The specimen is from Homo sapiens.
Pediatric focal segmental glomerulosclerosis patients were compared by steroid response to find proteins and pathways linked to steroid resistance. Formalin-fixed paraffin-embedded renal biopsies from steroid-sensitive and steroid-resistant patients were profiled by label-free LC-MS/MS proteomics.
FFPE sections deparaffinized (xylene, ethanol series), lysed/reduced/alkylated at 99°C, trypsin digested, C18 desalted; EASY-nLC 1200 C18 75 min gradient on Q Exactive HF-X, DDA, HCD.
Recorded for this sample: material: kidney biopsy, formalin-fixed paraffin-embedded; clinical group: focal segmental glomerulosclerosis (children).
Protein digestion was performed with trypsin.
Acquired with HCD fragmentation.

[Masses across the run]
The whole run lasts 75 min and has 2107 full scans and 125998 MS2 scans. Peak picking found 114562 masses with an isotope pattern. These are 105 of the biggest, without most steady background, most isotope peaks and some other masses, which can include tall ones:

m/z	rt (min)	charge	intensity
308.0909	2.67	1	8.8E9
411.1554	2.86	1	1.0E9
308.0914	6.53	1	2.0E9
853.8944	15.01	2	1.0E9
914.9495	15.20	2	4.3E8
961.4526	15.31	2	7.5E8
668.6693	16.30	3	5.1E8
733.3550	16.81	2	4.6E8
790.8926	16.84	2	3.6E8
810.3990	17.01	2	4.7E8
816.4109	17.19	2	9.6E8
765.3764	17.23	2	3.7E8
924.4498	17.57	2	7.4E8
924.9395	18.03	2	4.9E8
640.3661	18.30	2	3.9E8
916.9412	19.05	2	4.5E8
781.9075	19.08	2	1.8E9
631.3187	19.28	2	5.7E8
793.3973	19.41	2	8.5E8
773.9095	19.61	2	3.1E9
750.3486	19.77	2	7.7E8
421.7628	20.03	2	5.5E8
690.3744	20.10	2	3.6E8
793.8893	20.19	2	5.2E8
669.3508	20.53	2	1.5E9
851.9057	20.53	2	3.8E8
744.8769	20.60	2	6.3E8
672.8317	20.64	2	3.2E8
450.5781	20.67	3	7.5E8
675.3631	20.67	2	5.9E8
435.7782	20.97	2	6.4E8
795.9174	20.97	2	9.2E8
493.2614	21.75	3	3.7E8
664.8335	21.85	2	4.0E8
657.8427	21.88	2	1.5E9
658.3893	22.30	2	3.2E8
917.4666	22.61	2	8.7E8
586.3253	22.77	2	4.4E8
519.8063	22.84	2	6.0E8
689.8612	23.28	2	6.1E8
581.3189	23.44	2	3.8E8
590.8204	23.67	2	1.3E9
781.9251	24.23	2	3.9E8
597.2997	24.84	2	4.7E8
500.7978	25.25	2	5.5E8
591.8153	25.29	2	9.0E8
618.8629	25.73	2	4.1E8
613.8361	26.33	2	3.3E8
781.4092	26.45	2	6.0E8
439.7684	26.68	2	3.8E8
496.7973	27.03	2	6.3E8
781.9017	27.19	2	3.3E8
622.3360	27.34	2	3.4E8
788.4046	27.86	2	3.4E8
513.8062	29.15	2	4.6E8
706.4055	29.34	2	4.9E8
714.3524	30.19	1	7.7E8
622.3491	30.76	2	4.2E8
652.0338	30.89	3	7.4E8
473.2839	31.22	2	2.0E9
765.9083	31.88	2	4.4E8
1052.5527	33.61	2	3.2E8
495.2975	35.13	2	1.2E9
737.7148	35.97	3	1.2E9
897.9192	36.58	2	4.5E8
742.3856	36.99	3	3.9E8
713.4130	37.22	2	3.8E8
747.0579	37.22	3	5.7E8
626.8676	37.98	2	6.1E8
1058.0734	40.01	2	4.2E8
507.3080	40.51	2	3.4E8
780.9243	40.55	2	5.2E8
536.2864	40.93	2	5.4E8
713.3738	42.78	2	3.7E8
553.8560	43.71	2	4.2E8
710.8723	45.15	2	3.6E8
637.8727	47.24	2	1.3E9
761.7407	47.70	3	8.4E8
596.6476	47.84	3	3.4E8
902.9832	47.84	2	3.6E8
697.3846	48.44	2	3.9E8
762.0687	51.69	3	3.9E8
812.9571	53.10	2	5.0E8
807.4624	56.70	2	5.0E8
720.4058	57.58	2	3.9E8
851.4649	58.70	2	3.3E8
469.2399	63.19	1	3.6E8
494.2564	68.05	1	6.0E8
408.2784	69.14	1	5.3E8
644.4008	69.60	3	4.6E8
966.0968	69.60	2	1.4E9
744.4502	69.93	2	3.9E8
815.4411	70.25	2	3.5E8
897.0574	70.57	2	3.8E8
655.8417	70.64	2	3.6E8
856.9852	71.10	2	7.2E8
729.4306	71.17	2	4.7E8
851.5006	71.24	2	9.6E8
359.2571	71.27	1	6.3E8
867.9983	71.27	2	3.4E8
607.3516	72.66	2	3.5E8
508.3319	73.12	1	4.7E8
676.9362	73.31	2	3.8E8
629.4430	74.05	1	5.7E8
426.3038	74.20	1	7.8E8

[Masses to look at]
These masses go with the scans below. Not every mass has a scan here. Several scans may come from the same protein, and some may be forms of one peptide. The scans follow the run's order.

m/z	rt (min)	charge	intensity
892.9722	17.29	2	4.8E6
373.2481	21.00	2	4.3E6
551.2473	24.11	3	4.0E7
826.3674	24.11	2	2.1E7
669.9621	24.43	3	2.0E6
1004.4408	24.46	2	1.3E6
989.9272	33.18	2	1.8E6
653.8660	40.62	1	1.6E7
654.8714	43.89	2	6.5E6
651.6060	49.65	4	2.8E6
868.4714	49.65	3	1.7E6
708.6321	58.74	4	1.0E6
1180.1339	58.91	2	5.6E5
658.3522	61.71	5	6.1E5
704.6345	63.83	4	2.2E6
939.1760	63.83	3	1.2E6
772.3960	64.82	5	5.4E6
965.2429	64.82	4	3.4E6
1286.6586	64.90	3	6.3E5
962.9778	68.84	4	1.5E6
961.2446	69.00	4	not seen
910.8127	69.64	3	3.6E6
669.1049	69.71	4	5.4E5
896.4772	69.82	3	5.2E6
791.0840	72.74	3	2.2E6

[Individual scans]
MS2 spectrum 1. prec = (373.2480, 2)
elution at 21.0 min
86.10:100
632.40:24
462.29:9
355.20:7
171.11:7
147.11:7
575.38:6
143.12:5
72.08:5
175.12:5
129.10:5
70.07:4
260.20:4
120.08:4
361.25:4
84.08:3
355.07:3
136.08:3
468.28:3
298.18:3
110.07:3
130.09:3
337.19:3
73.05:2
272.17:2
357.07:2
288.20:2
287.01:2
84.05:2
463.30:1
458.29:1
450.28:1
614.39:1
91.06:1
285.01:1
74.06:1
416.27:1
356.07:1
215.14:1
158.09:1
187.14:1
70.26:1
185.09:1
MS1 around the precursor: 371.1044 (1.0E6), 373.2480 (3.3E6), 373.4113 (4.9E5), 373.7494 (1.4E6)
Suggested sequence: LGITTIK - 99%
Protein: Glycine amidinotransferase, mitochondrial (GATM, P50440)
Fragment ions: 74.06 Imm-T | 84.08 Imm-K-NH3 | 86.10 Imm-L/I | 129.10 y1-H2O | 130.09 y1-NH3 | 143.12 a2 | 147.11 y1 | 171.11 b2 | 187.14 internal IT-CO | 215.14 internal IT | 260.20 y2 | 361.25 y3 | 462.29 y4 | 468.28 b5-H2O | 575.38 y5 | 614.39 y6-H2O | 632.40 y6

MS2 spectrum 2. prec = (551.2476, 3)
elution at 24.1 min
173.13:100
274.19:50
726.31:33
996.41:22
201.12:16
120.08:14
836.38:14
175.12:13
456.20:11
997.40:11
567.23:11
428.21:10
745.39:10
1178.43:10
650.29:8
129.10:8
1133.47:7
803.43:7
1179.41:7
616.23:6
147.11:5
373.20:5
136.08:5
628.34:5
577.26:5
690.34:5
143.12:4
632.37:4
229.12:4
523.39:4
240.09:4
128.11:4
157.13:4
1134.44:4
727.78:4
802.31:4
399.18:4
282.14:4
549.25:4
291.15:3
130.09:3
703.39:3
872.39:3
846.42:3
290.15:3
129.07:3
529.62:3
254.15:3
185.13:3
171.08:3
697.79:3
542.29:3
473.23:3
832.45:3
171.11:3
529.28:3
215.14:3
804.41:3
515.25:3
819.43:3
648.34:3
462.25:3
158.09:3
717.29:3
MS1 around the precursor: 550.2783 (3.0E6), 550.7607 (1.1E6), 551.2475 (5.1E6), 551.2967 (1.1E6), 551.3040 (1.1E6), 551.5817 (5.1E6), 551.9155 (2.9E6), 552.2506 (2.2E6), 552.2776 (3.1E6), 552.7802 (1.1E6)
Suggested sequence: SLGGGFHC(cam)WTC(cam)DVR - 99%
Protein: Glycine amidinotransferase, mitochondrial (GATM, P50440)
Fragment ions: 120.08 Imm-F | 143.12 internal LG-CO | 158.09 y1-NH3 | 171.11 internal LG | 173.13 a2 | 175.12 y1 | 201.12 b2 | 274.19 y2 | 399.18 internal GGFH | 549.25 y4 | 567.23 y8²⁺ | 650.29 y5 | 697.79 y11²⁺ | 717.29 y12-H2O²⁺ | 726.31 y12²⁺ | 836.38 y6 | 996.41 y7 | 1133.47 y8

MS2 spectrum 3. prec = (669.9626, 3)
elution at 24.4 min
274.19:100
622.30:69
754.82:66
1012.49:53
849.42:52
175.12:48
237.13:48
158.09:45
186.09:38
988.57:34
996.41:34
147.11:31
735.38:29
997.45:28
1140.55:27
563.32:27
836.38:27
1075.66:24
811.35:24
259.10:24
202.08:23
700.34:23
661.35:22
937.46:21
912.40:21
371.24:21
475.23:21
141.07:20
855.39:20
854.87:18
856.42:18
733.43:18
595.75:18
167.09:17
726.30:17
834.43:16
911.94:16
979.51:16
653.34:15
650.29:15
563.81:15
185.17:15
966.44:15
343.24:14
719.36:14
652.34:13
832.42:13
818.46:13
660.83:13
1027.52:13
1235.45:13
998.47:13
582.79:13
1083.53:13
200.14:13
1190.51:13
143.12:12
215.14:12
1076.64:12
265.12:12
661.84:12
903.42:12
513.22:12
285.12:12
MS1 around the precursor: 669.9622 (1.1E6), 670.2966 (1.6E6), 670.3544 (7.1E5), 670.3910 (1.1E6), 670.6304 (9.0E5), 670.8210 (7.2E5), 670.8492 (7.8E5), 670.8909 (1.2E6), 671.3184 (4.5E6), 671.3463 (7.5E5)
Compared with scan 2, this peptide measures about 356.14 Da heavier. Shared peaks include scan 2's y1, y2, y5, y6 and y7.
Suggested sequence: NANSLGGGFH(cam)C(cam)WTC(cam)DVR - 90%
Protein: Glycine amidinotransferase, mitochondrial (GATM, P50440)
Fragment ions: 158.09 a2 | 175.12 y1 | 186.09 b2 | 274.19 y2 | 595.75 y8²⁺ | 650.29 y5 | 726.30 y11²⁺ | 754.82 y12²⁺ | 811.35 y13²⁺ | 836.38 y6 | 854.87 y14²⁺ | 996.41 y7

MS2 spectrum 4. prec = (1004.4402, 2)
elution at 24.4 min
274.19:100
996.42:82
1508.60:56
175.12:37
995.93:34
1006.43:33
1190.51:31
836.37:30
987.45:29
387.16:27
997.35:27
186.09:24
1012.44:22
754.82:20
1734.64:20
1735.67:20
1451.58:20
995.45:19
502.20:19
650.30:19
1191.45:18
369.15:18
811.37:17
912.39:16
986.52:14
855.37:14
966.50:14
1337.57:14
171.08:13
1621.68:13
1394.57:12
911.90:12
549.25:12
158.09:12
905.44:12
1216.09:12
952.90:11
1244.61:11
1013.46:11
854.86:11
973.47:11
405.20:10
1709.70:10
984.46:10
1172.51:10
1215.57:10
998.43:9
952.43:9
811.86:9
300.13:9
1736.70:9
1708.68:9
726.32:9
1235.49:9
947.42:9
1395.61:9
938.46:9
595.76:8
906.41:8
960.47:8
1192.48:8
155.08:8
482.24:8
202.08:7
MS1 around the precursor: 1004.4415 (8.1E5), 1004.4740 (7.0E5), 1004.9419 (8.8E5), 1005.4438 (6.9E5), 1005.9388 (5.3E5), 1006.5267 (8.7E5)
The same neutral mass as scan 3, at another charge and at about the same time. Recurring here: that scan's y2, y5, y6, y7, y8²⁺, y12²⁺, y13²⁺ and y14²⁺.
Suggested sequence: NANSLGGGFH(cam)C(cam)WTC(cam)DVR - 75%
Protein: Glycine amidinotransferase, mitochondrial (GATM, P50440), if the peptide is right
Fragment ions: 158.09 a2 | 175.12 y1 | 186.09 b2 | 202.08 internal NS | 274.19 y2 | 300.13 b3 | 369.15 b4-H2O | 387.16 b4 | 482.24 b5-H2O | 549.25 y4 | 595.76 y8²⁺ | 650.30 y5 | 754.82 y12²⁺ | 811.37 y13²⁺ | 836.37 y6 | 854.86 y14²⁺ | 855.37 y14²⁺ M+1 | 911.90 y15²⁺ | 912.39 y15²⁺ M+1 | 947.42 y16²⁺ | 995.45 b10-NH3 | 995.93 prec-NH3²⁺ | 996.42 y7 | 1172.51 b11 | 1190.51 y8 | 1337.57 y9 | 1394.57 y10 | 1451.58 y11 | 1508.60 y12 | 1621.68 y13

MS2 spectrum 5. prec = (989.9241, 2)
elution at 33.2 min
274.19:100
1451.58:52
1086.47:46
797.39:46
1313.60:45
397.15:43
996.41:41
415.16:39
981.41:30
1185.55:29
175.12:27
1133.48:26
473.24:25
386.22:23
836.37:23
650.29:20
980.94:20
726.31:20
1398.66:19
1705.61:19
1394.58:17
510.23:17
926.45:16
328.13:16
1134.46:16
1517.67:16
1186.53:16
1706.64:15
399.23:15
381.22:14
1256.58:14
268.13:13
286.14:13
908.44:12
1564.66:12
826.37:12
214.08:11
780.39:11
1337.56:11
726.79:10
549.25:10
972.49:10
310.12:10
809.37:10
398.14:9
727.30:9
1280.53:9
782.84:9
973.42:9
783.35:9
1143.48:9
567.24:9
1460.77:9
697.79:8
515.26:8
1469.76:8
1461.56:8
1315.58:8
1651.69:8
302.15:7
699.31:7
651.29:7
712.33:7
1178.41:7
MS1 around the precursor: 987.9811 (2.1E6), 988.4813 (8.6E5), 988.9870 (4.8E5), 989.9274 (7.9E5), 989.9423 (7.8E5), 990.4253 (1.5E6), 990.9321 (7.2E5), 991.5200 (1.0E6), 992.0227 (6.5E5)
Relative to scan 3, the neutral mass is about 29.03 Da lighter. Recurring here: that scan's y1, y2, y5, y6 and y7.
Suggested sequence: (fo)-NANSLGGGFHC(cam)WTC(cam)DVR - 90%
Protein: Glycine amidinotransferase, mitochondrial (GATM, P50440)
Fragment ions: 175.12 y1 | 214.08 b2 | 274.19 y2 | 310.12 b3-H2O | 328.13 b3 | 397.15 b4-H2O | 415.16 b4 | 510.23 b5-H2O | 549.25 y4 | 567.24 y8²⁺ | 650.29 y5 | 697.79 y11²⁺ | 699.31 b8 | 726.31 y12²⁺ | 782.84 y13²⁺ | 826.37 y14²⁺ | 836.37 y6 | 981.41 prec-NH3²⁺ | 996.41 y7 | 1133.48 y8 | 1143.48 b11 | 1280.53 y9 | 1337.56 y10 | 1394.58 y11 | 1451.58 y12 | 1564.66 y13 | 1651.69 y14

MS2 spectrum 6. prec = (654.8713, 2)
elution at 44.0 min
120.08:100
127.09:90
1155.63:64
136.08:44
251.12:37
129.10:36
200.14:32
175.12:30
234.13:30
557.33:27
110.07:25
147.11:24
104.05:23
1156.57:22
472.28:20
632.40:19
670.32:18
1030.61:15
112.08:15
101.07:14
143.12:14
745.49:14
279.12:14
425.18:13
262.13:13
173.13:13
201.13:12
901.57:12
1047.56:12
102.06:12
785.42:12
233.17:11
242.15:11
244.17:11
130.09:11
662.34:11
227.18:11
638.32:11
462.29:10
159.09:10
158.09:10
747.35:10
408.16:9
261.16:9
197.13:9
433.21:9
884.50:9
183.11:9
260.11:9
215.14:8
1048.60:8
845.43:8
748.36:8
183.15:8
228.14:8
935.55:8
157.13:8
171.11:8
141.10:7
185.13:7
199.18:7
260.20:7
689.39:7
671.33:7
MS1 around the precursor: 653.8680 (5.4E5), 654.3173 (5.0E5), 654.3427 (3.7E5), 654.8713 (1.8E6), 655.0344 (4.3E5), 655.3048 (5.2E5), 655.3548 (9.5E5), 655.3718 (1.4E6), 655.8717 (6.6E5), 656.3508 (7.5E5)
Against scan 1, the neutral mass is about 563.25 Da heavier. Shared peaks include that scan's y1, y2, y4 and y6.
Suggested sequence: MFEK(fo)LGITTIK - 90%
Protein: Glycine amidinotransferase, mitochondrial (GATM, P50440)
Fragment ions: 102.06 Imm-E | 104.05 Imm-M | 120.08 Imm-F | 129.10 y1-H2O | 130.09 y1-NH3 | 147.11 y1 | 251.12 a2 | 260.20 y2 | 279.12 b2 | 408.16 b3 | 462.29 y4 | 632.40 y6 | 745.49 y7 | 901.57 y8 | 1030.61 y9

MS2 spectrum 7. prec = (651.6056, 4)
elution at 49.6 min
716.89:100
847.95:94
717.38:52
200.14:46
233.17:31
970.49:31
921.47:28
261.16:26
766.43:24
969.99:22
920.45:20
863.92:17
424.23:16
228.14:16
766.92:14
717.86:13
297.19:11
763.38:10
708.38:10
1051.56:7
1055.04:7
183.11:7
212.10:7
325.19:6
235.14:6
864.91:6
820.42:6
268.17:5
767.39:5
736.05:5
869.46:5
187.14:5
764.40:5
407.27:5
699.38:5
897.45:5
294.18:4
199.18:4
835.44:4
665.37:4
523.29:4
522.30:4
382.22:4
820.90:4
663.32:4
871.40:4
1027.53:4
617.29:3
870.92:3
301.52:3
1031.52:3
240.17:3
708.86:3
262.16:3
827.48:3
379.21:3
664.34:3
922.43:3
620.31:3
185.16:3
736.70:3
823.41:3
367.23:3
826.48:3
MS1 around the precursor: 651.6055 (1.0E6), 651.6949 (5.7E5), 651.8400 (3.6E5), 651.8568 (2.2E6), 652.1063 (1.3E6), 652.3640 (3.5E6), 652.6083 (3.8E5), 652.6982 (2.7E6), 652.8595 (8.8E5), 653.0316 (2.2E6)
Suggested sequence: NIIGPGIVLSNPDRPC(cam)HQIDLFK - 99%
Protein: Glycine amidinotransferase, mitochondrial (GATM, P50440)
Fragment ions: 200.14 a2 | 212.10 internal GPG | 228.14 b2 | 268.17 internal IGP | 294.18 y2 | 325.19 internal IGPG | 379.21 internal HQI | 382.22 y6²⁺ | 407.27 y3 | 522.30 y4 | 736.05 y19³⁺ | 763.38 y12²⁺ | 820.42 y13²⁺ | 863.92 y14²⁺ | 920.45 y15²⁺ | 969.99 y16²⁺ | 970.49 y16²⁺ M+1 | 1055.04 y18²⁺

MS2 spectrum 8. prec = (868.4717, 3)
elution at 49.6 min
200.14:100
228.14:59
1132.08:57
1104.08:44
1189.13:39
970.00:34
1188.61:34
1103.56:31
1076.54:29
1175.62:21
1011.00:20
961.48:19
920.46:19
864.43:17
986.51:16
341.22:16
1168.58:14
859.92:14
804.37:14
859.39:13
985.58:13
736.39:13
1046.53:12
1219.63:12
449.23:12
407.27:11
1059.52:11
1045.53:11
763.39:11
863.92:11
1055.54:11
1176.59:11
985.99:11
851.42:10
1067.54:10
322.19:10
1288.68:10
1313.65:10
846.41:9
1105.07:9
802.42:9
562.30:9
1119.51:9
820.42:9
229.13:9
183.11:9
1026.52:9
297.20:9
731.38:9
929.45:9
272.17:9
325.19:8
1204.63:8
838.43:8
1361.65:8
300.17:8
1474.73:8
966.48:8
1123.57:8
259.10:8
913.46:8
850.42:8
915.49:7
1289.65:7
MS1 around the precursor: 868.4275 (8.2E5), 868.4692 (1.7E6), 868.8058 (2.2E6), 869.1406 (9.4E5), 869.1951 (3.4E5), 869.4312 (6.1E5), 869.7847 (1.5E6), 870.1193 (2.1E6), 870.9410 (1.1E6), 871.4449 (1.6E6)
The same neutral mass as scan 7, in a different charge state and at about the same time. Recurring here: that scan's b2, y3, y12²⁺, y13²⁺, y14²⁺, y15²⁺ and y16²⁺.
Suggested sequence: NIIGPGIVLSNPDRPC(cam)HQIDLFK - 90%
Protein: Glycine amidinotransferase, mitochondrial (GATM, P50440)
Fragment ions: 200.14 a2 | 228.14 b2 | 325.19 internal IGPG | 341.22 b3 | 407.27 y3 | 763.39 y12²⁺ | 820.42 y13²⁺ | 863.92 y14²⁺ | 920.46 y15²⁺ | 961.48 y16-NH3²⁺ | 970.00 y16²⁺ | 1026.52 y17²⁺ | 1046.53 y18-NH3²⁺ | 1103.56 y19²⁺ | 1123.57 y20-NH3²⁺ | 1132.08 y20²⁺ | 1188.61 y21²⁺

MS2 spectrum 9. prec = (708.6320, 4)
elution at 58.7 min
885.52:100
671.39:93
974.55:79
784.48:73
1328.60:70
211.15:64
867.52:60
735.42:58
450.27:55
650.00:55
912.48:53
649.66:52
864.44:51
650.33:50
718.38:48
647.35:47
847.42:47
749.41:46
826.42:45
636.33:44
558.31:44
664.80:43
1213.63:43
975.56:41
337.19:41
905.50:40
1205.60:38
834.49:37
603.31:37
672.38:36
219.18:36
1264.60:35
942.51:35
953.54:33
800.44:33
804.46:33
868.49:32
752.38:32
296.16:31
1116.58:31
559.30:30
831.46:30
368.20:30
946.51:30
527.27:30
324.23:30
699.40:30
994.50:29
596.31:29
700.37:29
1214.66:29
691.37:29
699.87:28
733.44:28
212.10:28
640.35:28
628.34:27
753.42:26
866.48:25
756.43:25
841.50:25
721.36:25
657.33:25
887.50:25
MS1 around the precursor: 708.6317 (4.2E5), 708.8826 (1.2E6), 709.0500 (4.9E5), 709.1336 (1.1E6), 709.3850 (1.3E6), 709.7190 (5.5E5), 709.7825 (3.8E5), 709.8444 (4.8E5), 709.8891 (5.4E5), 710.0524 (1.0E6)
Suggested sequence: K(me)AGWTIITPPTPIIPDDHPLWM(ox)SSK - 30%; else K(me)AGWTIITPPTPIIPDDHP(ox)LWMSSK - 5%
The site of the modification is ambiguous.
Protein: Glycine amidinotransferase, mitochondrial (GATM, P50440), if the peptide is right
Fragment ions under the best match: 324.23 internal PII | 558.31 b5 | 649.66 y17³⁺ | 664.80 y11²⁺ | 671.39 b6 | 784.48 b7 | 826.42 y14²⁺ | 847.42 y7-NH3 | 864.44 y7 | 867.52 b8-H2O | 868.49 b8-NH3 | 885.52 b8 | 1264.60 y11-CH4SO | 1328.60 y11

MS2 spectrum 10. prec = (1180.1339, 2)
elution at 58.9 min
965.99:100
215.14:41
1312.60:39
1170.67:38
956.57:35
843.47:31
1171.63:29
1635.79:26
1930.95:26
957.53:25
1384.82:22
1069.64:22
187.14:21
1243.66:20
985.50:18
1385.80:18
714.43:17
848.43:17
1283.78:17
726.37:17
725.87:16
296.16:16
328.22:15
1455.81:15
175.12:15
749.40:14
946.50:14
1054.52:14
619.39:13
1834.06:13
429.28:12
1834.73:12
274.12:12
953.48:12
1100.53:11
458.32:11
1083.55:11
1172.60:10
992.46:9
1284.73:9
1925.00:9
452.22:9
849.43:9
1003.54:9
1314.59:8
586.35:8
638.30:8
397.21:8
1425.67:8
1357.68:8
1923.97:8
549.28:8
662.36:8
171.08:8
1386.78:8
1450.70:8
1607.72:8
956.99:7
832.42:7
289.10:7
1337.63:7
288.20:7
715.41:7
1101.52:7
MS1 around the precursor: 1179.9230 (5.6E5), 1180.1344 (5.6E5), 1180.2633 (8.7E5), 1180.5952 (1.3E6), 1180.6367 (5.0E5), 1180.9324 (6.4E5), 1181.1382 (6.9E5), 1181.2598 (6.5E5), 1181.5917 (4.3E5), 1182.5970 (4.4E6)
Suggested sequence: TIITPPTPIIPDDHPLWMSSK - 99%
Protein: Glycine amidinotransferase, mitochondrial (GATM, P50440)
Fragment ions: 187.14 a2 | 215.14 b2 | 296.16 internal TPP | 328.22 b3 | 397.21 internal TPPT | 429.28 b4 | 452.22 y4 | 638.30 y5 | 848.43 y7 | 956.99 y17-H2O²⁺ | 965.99 y17²⁺ | 985.50 y8 | 1100.53 y9 | 1312.60 y11 | 1425.67 y12 | 1635.79 y14 | 1930.95 y17

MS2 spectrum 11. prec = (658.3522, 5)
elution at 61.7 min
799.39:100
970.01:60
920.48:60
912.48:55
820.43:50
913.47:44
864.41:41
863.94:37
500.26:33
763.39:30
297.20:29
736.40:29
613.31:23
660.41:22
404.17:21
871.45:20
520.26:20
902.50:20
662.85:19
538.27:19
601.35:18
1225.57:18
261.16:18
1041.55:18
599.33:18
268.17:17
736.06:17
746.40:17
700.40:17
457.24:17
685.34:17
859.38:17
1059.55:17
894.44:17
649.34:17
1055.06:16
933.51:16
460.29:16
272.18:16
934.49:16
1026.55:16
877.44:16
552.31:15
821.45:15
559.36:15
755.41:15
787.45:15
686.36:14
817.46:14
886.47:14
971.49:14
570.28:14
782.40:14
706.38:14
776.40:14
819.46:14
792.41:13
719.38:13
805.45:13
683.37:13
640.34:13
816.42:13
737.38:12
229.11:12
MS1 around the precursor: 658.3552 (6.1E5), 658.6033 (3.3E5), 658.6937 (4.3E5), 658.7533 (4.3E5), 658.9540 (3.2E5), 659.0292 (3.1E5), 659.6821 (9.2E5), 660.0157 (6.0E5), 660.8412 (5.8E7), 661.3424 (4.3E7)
Against scan 7, the neutral mass is about 684.33 Da heavier. Recurring here: that scan's y12²⁺, y13²⁺, y14²⁺, y16²⁺, y18²⁺ and y19³⁺. Moved by the same mass: scan 7's b2 to 912.48 (b8 here).
Suggested sequence: HIDATFNIIGPGIVLSNPDRPC(cam)HQIDLFK - 90%
Protein: Glycine amidinotransferase, mitochondrial (GATM, P50440)
Fragment ions: 268.17 internal IGP | 520.26 b5-H2O | 538.27 b5 | 685.34 b6 | 736.06 y19³⁺ | 736.40 y19³⁺ M+1 | 763.39 y12²⁺ | 799.39 b7 | 820.43 y13²⁺ | 863.94 y14²⁺ | 912.48 b8 | 920.48 y15²⁺ | 970.01 y16²⁺ | 1026.55 y17²⁺ | 1055.06 y18²⁺

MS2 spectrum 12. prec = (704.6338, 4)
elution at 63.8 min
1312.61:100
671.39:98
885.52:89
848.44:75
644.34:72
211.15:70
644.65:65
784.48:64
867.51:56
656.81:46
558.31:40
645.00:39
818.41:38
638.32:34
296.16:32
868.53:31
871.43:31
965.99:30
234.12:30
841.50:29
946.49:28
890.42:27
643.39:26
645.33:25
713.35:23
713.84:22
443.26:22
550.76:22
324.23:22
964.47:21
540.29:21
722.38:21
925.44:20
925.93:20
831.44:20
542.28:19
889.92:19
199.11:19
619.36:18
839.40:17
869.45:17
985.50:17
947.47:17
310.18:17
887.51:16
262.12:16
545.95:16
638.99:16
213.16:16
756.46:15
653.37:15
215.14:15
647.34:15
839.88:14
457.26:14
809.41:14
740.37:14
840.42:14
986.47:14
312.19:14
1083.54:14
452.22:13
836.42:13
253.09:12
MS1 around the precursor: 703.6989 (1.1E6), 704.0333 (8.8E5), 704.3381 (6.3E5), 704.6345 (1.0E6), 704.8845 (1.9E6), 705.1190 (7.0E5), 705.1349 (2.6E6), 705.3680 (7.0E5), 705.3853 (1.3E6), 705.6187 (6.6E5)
Compared with scan 10, the neutral mass is about 456.25 Da heavier. Recurring here: scan 10's y4, y7, y8, y11 and y17²⁺. Moved by the same mass: that scan's b2 to 671.39 (b6 here), b3 to 784.48 (b7 here), b4 to 885.52 (b8 here).
Suggested sequence: K(me)AGWTIITPPTPIIPDDHPLWMSSK - 85%
Protein: Glycine amidinotransferase, mitochondrial (GATM, P50440)
Fragment ions: 199.11 internal TP | 211.15 internal PI | 215.14 internal TI | 296.16 internal TPP | 312.19 internal ITP | 324.23 internal PII | 443.26 b8²⁺ | 452.22 y4 | 457.26 b4 | 540.29 b5-H2O | 545.95 y14³⁺ | 550.76 y9²⁺ | 558.31 b5 | 644.34 y17³⁺ | 656.81 y11²⁺ | 671.39 b6 | 713.35 y12²⁺ | 784.48 b7 | 809.41 y14-H2O²⁺ | 818.41 y14²⁺ | 848.44 y7 | 867.51 b8-H2O | 885.52 b8 | 965.99 y17²⁺ | 985.50 y8 | 1312.61 y11

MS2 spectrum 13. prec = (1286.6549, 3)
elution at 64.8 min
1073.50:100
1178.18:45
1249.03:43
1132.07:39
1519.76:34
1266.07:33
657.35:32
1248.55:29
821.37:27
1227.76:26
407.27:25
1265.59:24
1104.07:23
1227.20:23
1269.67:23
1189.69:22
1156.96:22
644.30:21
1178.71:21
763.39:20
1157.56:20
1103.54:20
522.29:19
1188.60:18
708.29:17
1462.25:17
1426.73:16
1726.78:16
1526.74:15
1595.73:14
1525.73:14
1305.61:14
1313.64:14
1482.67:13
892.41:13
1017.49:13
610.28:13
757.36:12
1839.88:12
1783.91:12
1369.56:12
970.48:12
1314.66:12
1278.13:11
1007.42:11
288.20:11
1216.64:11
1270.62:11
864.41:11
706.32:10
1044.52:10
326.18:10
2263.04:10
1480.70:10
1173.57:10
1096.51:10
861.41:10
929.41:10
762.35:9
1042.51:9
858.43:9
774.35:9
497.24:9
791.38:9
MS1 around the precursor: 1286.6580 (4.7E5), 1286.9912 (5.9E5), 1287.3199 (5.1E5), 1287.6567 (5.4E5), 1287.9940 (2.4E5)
Compared with scan 7, the neutral mass is about 1254.55 Da heavier. Recurring here: scan 7's y3, y4 and y12²⁺. Moved by the same mass: that scan's b2 to 1482.67 (b13 here).
Suggested sequence: DPNPM(ox)HIDATFNIIGPGIVLSNPDRPC(cam)HQIDLFK - 90%
Protein: Glycine amidinotransferase, mitochondrial (GATM, P50440)
Fragment ions: 407.27 y3 | 522.29 y4 | 657.35 y10²⁺ | 708.29 b6 | 757.36 b7-CH4SO | 763.39 y12²⁺ | 821.37 b7 | 1007.42 b9 | 1042.51 y8-H2O | 1132.07 y20²⁺ | 1157.56 y9 | 1369.56 b12 | 1482.67 b13 | 1525.73 y12 | 1526.74 y12 M+1 | 1595.73 b14

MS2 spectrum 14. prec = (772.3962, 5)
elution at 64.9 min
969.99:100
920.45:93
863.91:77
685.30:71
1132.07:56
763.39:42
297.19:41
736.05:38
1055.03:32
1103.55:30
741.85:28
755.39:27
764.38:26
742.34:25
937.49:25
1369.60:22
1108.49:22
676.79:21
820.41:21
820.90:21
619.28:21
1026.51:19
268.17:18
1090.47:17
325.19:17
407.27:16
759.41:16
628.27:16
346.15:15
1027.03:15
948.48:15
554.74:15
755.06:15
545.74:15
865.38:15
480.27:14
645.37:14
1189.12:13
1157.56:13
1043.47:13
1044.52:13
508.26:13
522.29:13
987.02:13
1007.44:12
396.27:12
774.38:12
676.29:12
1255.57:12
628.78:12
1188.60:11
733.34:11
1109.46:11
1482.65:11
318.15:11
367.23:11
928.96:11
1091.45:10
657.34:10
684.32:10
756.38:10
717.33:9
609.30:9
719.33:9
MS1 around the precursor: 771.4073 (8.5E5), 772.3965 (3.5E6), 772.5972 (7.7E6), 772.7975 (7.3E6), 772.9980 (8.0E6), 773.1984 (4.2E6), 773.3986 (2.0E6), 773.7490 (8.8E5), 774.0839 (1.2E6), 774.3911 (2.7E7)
The same neutral mass as scan 13, at another charge and at about the same time. Shared peaks include scan 13's b9, b13, y3, y4, y9, y10²⁺, y12²⁺ and y20²⁺.
Suggested sequence: DPNPM(ox)HIDATFNIIGPGIVLSNPDRPC(cam)HQIDLFK - 99%
Protein: Glycine amidinotransferase, mitochondrial (GATM, P50440)
Fragment ions: 268.17 internal IGP | 367.23 internal PGIV | 407.27 y3 | 522.29 y4 | 545.74 b10-H2O²⁺ | 554.74 b10²⁺ | 619.28 b11-H2O²⁺ | 628.27 b11²⁺ | 657.34 y10²⁺ | 676.29 b12-H2O²⁺ | 676.79 b12-NH3²⁺ | 685.30 b12²⁺ | 733.34 b13-NH3²⁺ | 736.05 y19³⁺ | 741.85 b13²⁺ | 755.06 y20³⁺ | 755.39 y20³⁺ M+1 | 763.39 y12²⁺ | 820.41 y13²⁺ | 863.91 y14²⁺ | 920.45 y15²⁺ | 969.99 y16²⁺ | 1007.44 b9 | 1055.03 y18²⁺ | 1090.47 b10-H2O | 1091.45 b10-NH3 | 1103.55 y19²⁺ | 1108.49 b10 | 1132.07 y20²⁺ | 1157.56 y9 | 1369.60 b12 | 1482.65 b13

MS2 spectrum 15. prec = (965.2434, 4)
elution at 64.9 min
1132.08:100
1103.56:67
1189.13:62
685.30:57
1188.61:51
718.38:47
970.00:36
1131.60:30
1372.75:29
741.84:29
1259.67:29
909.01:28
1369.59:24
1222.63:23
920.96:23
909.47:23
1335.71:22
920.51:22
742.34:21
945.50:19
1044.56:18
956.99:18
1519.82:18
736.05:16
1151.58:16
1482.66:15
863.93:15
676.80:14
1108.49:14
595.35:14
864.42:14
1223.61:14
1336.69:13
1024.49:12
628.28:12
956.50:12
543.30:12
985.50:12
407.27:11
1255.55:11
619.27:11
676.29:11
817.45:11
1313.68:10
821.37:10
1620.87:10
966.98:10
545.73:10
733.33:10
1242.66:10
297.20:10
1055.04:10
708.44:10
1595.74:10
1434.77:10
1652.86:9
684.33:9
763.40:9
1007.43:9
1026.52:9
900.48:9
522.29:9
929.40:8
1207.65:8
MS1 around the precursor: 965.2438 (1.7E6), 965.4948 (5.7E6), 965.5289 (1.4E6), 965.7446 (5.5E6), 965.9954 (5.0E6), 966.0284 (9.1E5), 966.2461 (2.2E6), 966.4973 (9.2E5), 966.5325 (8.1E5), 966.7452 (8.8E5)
Same neutral mass as scan 14, at another charge and at about the same time. The peaks in common include scan 14's y3, y4, y14²⁺, y16²⁺, y18²⁺, y19²⁺, y19³⁺ and y20²⁺.
Suggested sequence: DPNPM(ox)HIDATFNIIGPGIVLSNPDRPC(cam)HQIDLFK - 90%
Protein: Glycine amidinotransferase, mitochondrial (GATM, P50440)
Fragment ions: 407.27 y3 | 522.29 y4 | 545.73 b10-H2O²⁺ | 619.27 b11-H2O²⁺ | 628.28 b11²⁺ | 676.29 b12-H2O²⁺ | 676.80 b12-NH3²⁺ | 685.30 b12²⁺ | 733.33 b13-NH3²⁺ | 736.05 y19³⁺ | 741.84 b13²⁺ | 821.37 b7 | 863.93 y14²⁺ | 900.48 y7 | 970.00 y16²⁺ | 1007.43 b9 | 1055.04 y18²⁺ | 1103.56 y19²⁺ | 1108.49 b10 | 1132.08 y20²⁺ | 1188.61 y21²⁺ | 1255.55 b11 | 1313.68 y10 | 1369.59 b12 | 1482.66 b13 | 1595.74 b14

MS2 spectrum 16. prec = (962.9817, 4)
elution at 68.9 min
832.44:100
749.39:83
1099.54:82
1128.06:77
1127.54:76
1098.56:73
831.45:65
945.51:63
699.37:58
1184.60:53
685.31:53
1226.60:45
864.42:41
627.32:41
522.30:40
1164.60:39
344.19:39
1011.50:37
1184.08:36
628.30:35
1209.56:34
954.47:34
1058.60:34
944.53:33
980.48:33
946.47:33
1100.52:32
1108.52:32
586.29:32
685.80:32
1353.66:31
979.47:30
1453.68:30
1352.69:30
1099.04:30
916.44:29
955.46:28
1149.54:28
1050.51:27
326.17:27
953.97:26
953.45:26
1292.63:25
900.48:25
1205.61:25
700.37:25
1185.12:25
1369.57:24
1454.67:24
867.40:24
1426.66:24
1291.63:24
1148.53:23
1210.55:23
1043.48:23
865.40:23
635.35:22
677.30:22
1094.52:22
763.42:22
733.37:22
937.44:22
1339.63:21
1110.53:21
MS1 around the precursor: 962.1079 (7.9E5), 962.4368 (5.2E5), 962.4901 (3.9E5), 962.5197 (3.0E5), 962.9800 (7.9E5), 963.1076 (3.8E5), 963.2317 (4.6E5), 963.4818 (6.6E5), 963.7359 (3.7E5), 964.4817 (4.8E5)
Suggested sequence: DPNPM(ox)HIDATFNIIGPGIVLSNPDRPC(triox)HQIDLFK - 20%; else DP(ox)NPMHIDATFNIIGPGIVLSNPDRPC(triox)HQIDLFK - 10%; else DPNP(ox)MHIDATFNIIGPGIVLSNPDRPC(triox)HQIDLFK - 10%
The site of the modification is ambiguous.
Protein: Glycine amidinotransferase, mitochondrial (GATM, P50440), if the peptide is right
Fragment ions under the best match: 522.30 y4 | 763.42 y6 | 900.48 y7 | 1050.51 y18²⁺ | 1099.04 y19²⁺ | 1127.54 y20²⁺ | 1148.53 y9 | 1149.54 y9 M+1 | 1184.08 y21²⁺ | 1369.57 b12

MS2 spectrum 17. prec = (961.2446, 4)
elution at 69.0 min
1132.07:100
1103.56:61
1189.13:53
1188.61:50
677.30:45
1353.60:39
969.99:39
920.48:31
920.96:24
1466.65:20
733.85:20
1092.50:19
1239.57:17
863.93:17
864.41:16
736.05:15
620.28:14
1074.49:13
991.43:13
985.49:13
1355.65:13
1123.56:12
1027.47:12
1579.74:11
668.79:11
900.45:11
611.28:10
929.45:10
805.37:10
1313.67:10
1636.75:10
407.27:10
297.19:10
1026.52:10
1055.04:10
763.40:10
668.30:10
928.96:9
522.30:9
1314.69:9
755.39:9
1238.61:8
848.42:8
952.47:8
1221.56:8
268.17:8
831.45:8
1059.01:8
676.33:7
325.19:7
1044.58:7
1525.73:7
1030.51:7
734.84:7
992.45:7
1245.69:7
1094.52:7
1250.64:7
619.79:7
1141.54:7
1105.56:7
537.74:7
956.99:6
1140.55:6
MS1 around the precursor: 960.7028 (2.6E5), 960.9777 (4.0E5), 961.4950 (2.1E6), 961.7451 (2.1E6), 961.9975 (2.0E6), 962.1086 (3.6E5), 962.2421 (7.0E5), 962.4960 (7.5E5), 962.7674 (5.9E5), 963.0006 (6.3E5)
Compared with scan 13, this peptide measures about 15.99 Da lighter. The peaks in common include that scan's y3, y4, y12 and y20²⁺. Shifted by that mass: scan 13's b7 to 805.37, b9 to 991.43, b13 to 1466.65, b14 to 1579.74.
Suggested sequence: DPNPMHIDATFNIIGPGIVLSNPDRPC(cam)HQIDLFK - 90%
Protein: Glycine amidinotransferase, mitochondrial (GATM, P50440)
Fragment ions: 407.27 y3 | 522.30 y4 | 537.74 b10-H2O²⁺ | 611.28 b11-H2O²⁺ | 620.28 b11²⁺ | 668.30 b12-H2O²⁺ | 668.79 b12-NH3²⁺ | 677.30 b12²⁺ | 733.85 b13²⁺ | 736.05 y19³⁺ | 805.37 b7 | 863.93 y14²⁺ | 920.48 y15²⁺ | 952.47 b18²⁺ | 956.99 prec-NH3⁴⁺ | 969.99 y16²⁺ | 991.43 b9 | 1026.52 y17²⁺ | 1055.04 y18²⁺ | 1103.56 y19²⁺ | 1123.56 y20-NH3²⁺ | 1132.07 y20²⁺ | 1140.55 y9-NH3 | 1141.54 y9-NH3 M+1 | 1188.61 y21²⁺ | 1313.67 y10 | 1353.60 b12 | 1466.65 b13 | 1525.73 y12 | 1579.74 b14 | 1636.75 b15

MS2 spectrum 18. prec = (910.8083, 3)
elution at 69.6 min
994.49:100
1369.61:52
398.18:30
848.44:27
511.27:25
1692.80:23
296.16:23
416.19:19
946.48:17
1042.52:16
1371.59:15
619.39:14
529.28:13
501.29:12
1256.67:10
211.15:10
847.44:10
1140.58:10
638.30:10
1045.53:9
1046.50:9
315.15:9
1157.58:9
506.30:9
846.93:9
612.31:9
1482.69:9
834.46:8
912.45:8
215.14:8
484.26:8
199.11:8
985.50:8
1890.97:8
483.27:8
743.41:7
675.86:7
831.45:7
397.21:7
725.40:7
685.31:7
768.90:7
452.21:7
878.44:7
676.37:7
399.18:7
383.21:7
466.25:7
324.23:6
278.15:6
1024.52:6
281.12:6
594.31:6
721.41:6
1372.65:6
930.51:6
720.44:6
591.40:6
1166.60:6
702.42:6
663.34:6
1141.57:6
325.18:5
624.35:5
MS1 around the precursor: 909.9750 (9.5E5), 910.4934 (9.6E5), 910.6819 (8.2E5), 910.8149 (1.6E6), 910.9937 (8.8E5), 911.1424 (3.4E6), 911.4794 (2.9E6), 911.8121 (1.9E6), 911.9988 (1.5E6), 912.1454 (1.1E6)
Suggested sequence: AGWTIITPPTPIIPDDH(cam)PLWMSSK - 35%
Protein: Glycine amidinotransferase, mitochondrial (GATM, P50440), if the peptide is right
Fragment ions: 199.11 internal TP | 211.15 internal PI | 215.14 internal TI | 278.15 internal TPP-H2O | 296.16 internal TPP | 315.15 b3 | 324.23 internal PII | 397.21 internal TPPT | 398.18 b4-H2O | 416.19 b4 | 501.29 a5 | 506.30 internal PPTPI | 511.27 b5-H2O | 529.28 b5 | 624.35 b6-H2O | 638.30 y5 | 685.31 y11²⁺ | 725.40 b7-H2O | 743.41 b7 | 846.93 y14²⁺ | 848.44 y7 | 985.50 y17-H2O²⁺ | 994.49 y17²⁺ | 1024.52 y8-H2O | 1042.52 y8 | 1369.61 y11 | 1482.69 y12 | 1890.97 y16

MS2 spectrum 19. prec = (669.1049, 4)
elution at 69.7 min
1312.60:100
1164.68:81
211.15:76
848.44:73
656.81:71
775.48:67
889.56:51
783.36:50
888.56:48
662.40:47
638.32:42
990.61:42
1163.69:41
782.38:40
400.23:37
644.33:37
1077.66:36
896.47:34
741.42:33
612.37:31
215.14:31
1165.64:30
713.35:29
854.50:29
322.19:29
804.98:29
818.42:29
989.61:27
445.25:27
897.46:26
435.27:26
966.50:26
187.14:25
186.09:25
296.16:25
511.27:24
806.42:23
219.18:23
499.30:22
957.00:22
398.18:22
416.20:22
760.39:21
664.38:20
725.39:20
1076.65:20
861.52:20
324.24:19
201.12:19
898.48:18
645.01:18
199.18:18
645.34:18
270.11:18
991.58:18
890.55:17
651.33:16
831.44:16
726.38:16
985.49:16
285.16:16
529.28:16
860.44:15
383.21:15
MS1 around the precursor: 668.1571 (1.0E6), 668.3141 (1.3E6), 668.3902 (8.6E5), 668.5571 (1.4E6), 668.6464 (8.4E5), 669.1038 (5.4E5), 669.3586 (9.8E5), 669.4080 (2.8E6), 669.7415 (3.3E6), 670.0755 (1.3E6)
Compared with scan 10, this peptide measures about 314.14 Da heavier. Recurring here: that scan's y7, y8 and y11. Moved by the same mass: that scan's b2 to 529.28 (b5 here).
Suggested sequence: AGWTIITPPTPIIPDDHPLWMSSK - 90%
Protein: Glycine amidinotransferase, mitochondrial (GATM, P50440)
Fragment ions: 416.20 b4 | 511.27 b5-H2O | 529.28 b5 | 644.33 y17³⁺ | 656.81 y11²⁺ | 713.35 y12²⁺ | 725.39 b7-H2O | 818.42 y14²⁺ | 848.44 y7 | 860.44 y15-NH3²⁺ | 957.00 y17-H2O²⁺ | 985.49 y8 | 1312.60 y11

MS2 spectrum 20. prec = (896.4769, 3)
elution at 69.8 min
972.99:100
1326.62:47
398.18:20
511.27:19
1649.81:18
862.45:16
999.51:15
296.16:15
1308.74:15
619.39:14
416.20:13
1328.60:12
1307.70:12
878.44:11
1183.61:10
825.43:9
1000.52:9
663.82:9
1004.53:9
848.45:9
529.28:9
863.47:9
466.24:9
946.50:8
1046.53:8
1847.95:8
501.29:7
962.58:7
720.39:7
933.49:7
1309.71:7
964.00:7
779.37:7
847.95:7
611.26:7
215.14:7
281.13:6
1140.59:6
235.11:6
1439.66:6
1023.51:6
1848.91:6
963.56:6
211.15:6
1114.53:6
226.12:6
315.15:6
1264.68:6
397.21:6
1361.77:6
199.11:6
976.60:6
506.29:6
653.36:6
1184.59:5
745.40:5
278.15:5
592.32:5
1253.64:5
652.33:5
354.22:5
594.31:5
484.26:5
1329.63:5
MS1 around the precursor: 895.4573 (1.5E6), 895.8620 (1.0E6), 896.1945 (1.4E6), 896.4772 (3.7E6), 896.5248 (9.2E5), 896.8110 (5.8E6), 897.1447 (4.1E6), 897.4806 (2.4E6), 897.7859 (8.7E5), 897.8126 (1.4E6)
Suggested sequence: none found

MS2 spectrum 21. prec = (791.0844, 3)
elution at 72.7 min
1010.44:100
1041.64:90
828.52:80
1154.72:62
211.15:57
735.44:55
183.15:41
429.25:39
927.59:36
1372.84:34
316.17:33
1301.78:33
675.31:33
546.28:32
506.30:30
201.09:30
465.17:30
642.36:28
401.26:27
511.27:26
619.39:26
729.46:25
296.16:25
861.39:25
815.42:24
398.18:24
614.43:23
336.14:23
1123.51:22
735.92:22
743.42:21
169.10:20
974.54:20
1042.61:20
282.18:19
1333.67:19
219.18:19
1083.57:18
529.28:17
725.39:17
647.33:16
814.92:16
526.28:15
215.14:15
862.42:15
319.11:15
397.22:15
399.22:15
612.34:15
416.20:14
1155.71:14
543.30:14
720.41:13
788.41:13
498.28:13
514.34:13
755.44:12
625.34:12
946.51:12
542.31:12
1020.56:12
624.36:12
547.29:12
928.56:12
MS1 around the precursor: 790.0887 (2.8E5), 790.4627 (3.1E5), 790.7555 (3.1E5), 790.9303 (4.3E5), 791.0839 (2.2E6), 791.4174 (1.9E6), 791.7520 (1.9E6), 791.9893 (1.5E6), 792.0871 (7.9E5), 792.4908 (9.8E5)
Compared with scan 19, this peptide measures about 302.16 Da lighter. The peaks in common include that scan's b4 and b5. Moved by the same mass: that scan's y7 to 546.28 (y4 here), y11 to 1010.44 (y8 here).
Suggested sequence: AGWTIITPPTPIIPDDHPLWM - 90%
Protein: Glycine amidinotransferase, mitochondrial (GATM, P50440)
Fragment ions: 296.16 internal TPP | 336.14 y2 | 398.18 b4-H2O | 416.20 b4 | 465.17 internal PDDH | 511.27 b5-H2O | 529.28 b5 | 546.28 y4 | 619.39 internal PPTPII | 624.36 b6-H2O | 642.36 b6 | 675.31 internal PDDHPL | 725.39 b7-H2O | 743.42 b7 | 814.92 y14²⁺ | 815.42 y14²⁺ M+1 | 1010.44 y8 | 1020.56 b10-H2O | 1123.51 y9 | 1333.67 y11

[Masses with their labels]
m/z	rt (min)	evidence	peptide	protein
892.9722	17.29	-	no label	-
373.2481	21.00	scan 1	LGITTIK	GATM
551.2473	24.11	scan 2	SLGGGFHC(cam)WTC(cam)DVR	GATM
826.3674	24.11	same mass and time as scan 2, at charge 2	SLGGGFHC(cam)WTC(cam)DVR	GATM
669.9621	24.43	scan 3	NANSLGGGFH(cam)C(cam)WTC(cam)DVR	GATM
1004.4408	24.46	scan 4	NANSLGGGFH(cam)C(cam)WTC(cam)DVR (uncertain)	GATM, if the peptide is right
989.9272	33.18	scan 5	(fo)-NANSLGGGFHC(cam)WTC(cam)DVR	GATM
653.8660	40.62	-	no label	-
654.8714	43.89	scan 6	MFEK(fo)LGITTIK	GATM
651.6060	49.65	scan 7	NIIGPGIVLSNPDRPC(cam)HQIDLFK	GATM
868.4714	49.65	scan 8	NIIGPGIVLSNPDRPC(cam)HQIDLFK	GATM
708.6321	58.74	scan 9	K(me)AGWTIITPPTPIIPDDHPLWM(ox)SSK (only a guess)	GATM, if the peptide is right
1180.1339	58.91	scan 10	TIITPPTPIIPDDHPLWMSSK	GATM
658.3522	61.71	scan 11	HIDATFNIIGPGIVLSNPDRPC(cam)HQIDLFK	GATM
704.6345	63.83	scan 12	K(me)AGWTIITPPTPIIPDDHPLWMSSK	GATM
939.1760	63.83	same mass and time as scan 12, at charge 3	K(me)AGWTIITPPTPIIPDDHPLWMSSK	GATM
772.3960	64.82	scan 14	DPNPM(ox)HIDATFNIIGPGIVLSNPDRPC(cam)HQIDLFK	GATM
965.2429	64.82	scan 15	DPNPM(ox)HIDATFNIIGPGIVLSNPDRPC(cam)HQIDLFK	GATM
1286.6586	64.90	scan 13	DPNPM(ox)HIDATFNIIGPGIVLSNPDRPC(cam)HQIDLFK	GATM
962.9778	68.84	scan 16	DPNPM(ox)HIDATFNIIGPGIVLSNPDRPC(triox)HQIDLFK (only a guess)	GATM, if the peptide is right
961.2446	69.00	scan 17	DPNPMHIDATFNIIGPGIVLSNPDRPC(cam)HQIDLFK	GATM
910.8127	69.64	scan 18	AGWTIITPPTPIIPDDH(cam)PLWMSSK (only a guess)	GATM, if the peptide is right
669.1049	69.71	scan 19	AGWTIITPPTPIIPDDHPLWMSSK	GATM
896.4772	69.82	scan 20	no label	-
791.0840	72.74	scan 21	AGWTIITPPTPIIPDDHPLWM	GATM

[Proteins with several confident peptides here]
- Scans 1, 2, 3, 5, 6, 7, 8, 10, 11, 12, 13, 14, 15, 17, 19 and 21: 11 peptides of Glycine amidinotransferase, mitochondrial (GATM, P50440). These scans cover residues 298-356, 382-392 and 397-413 of its 423 residues. Scans 4, 9, 16 and 18 may belong here too.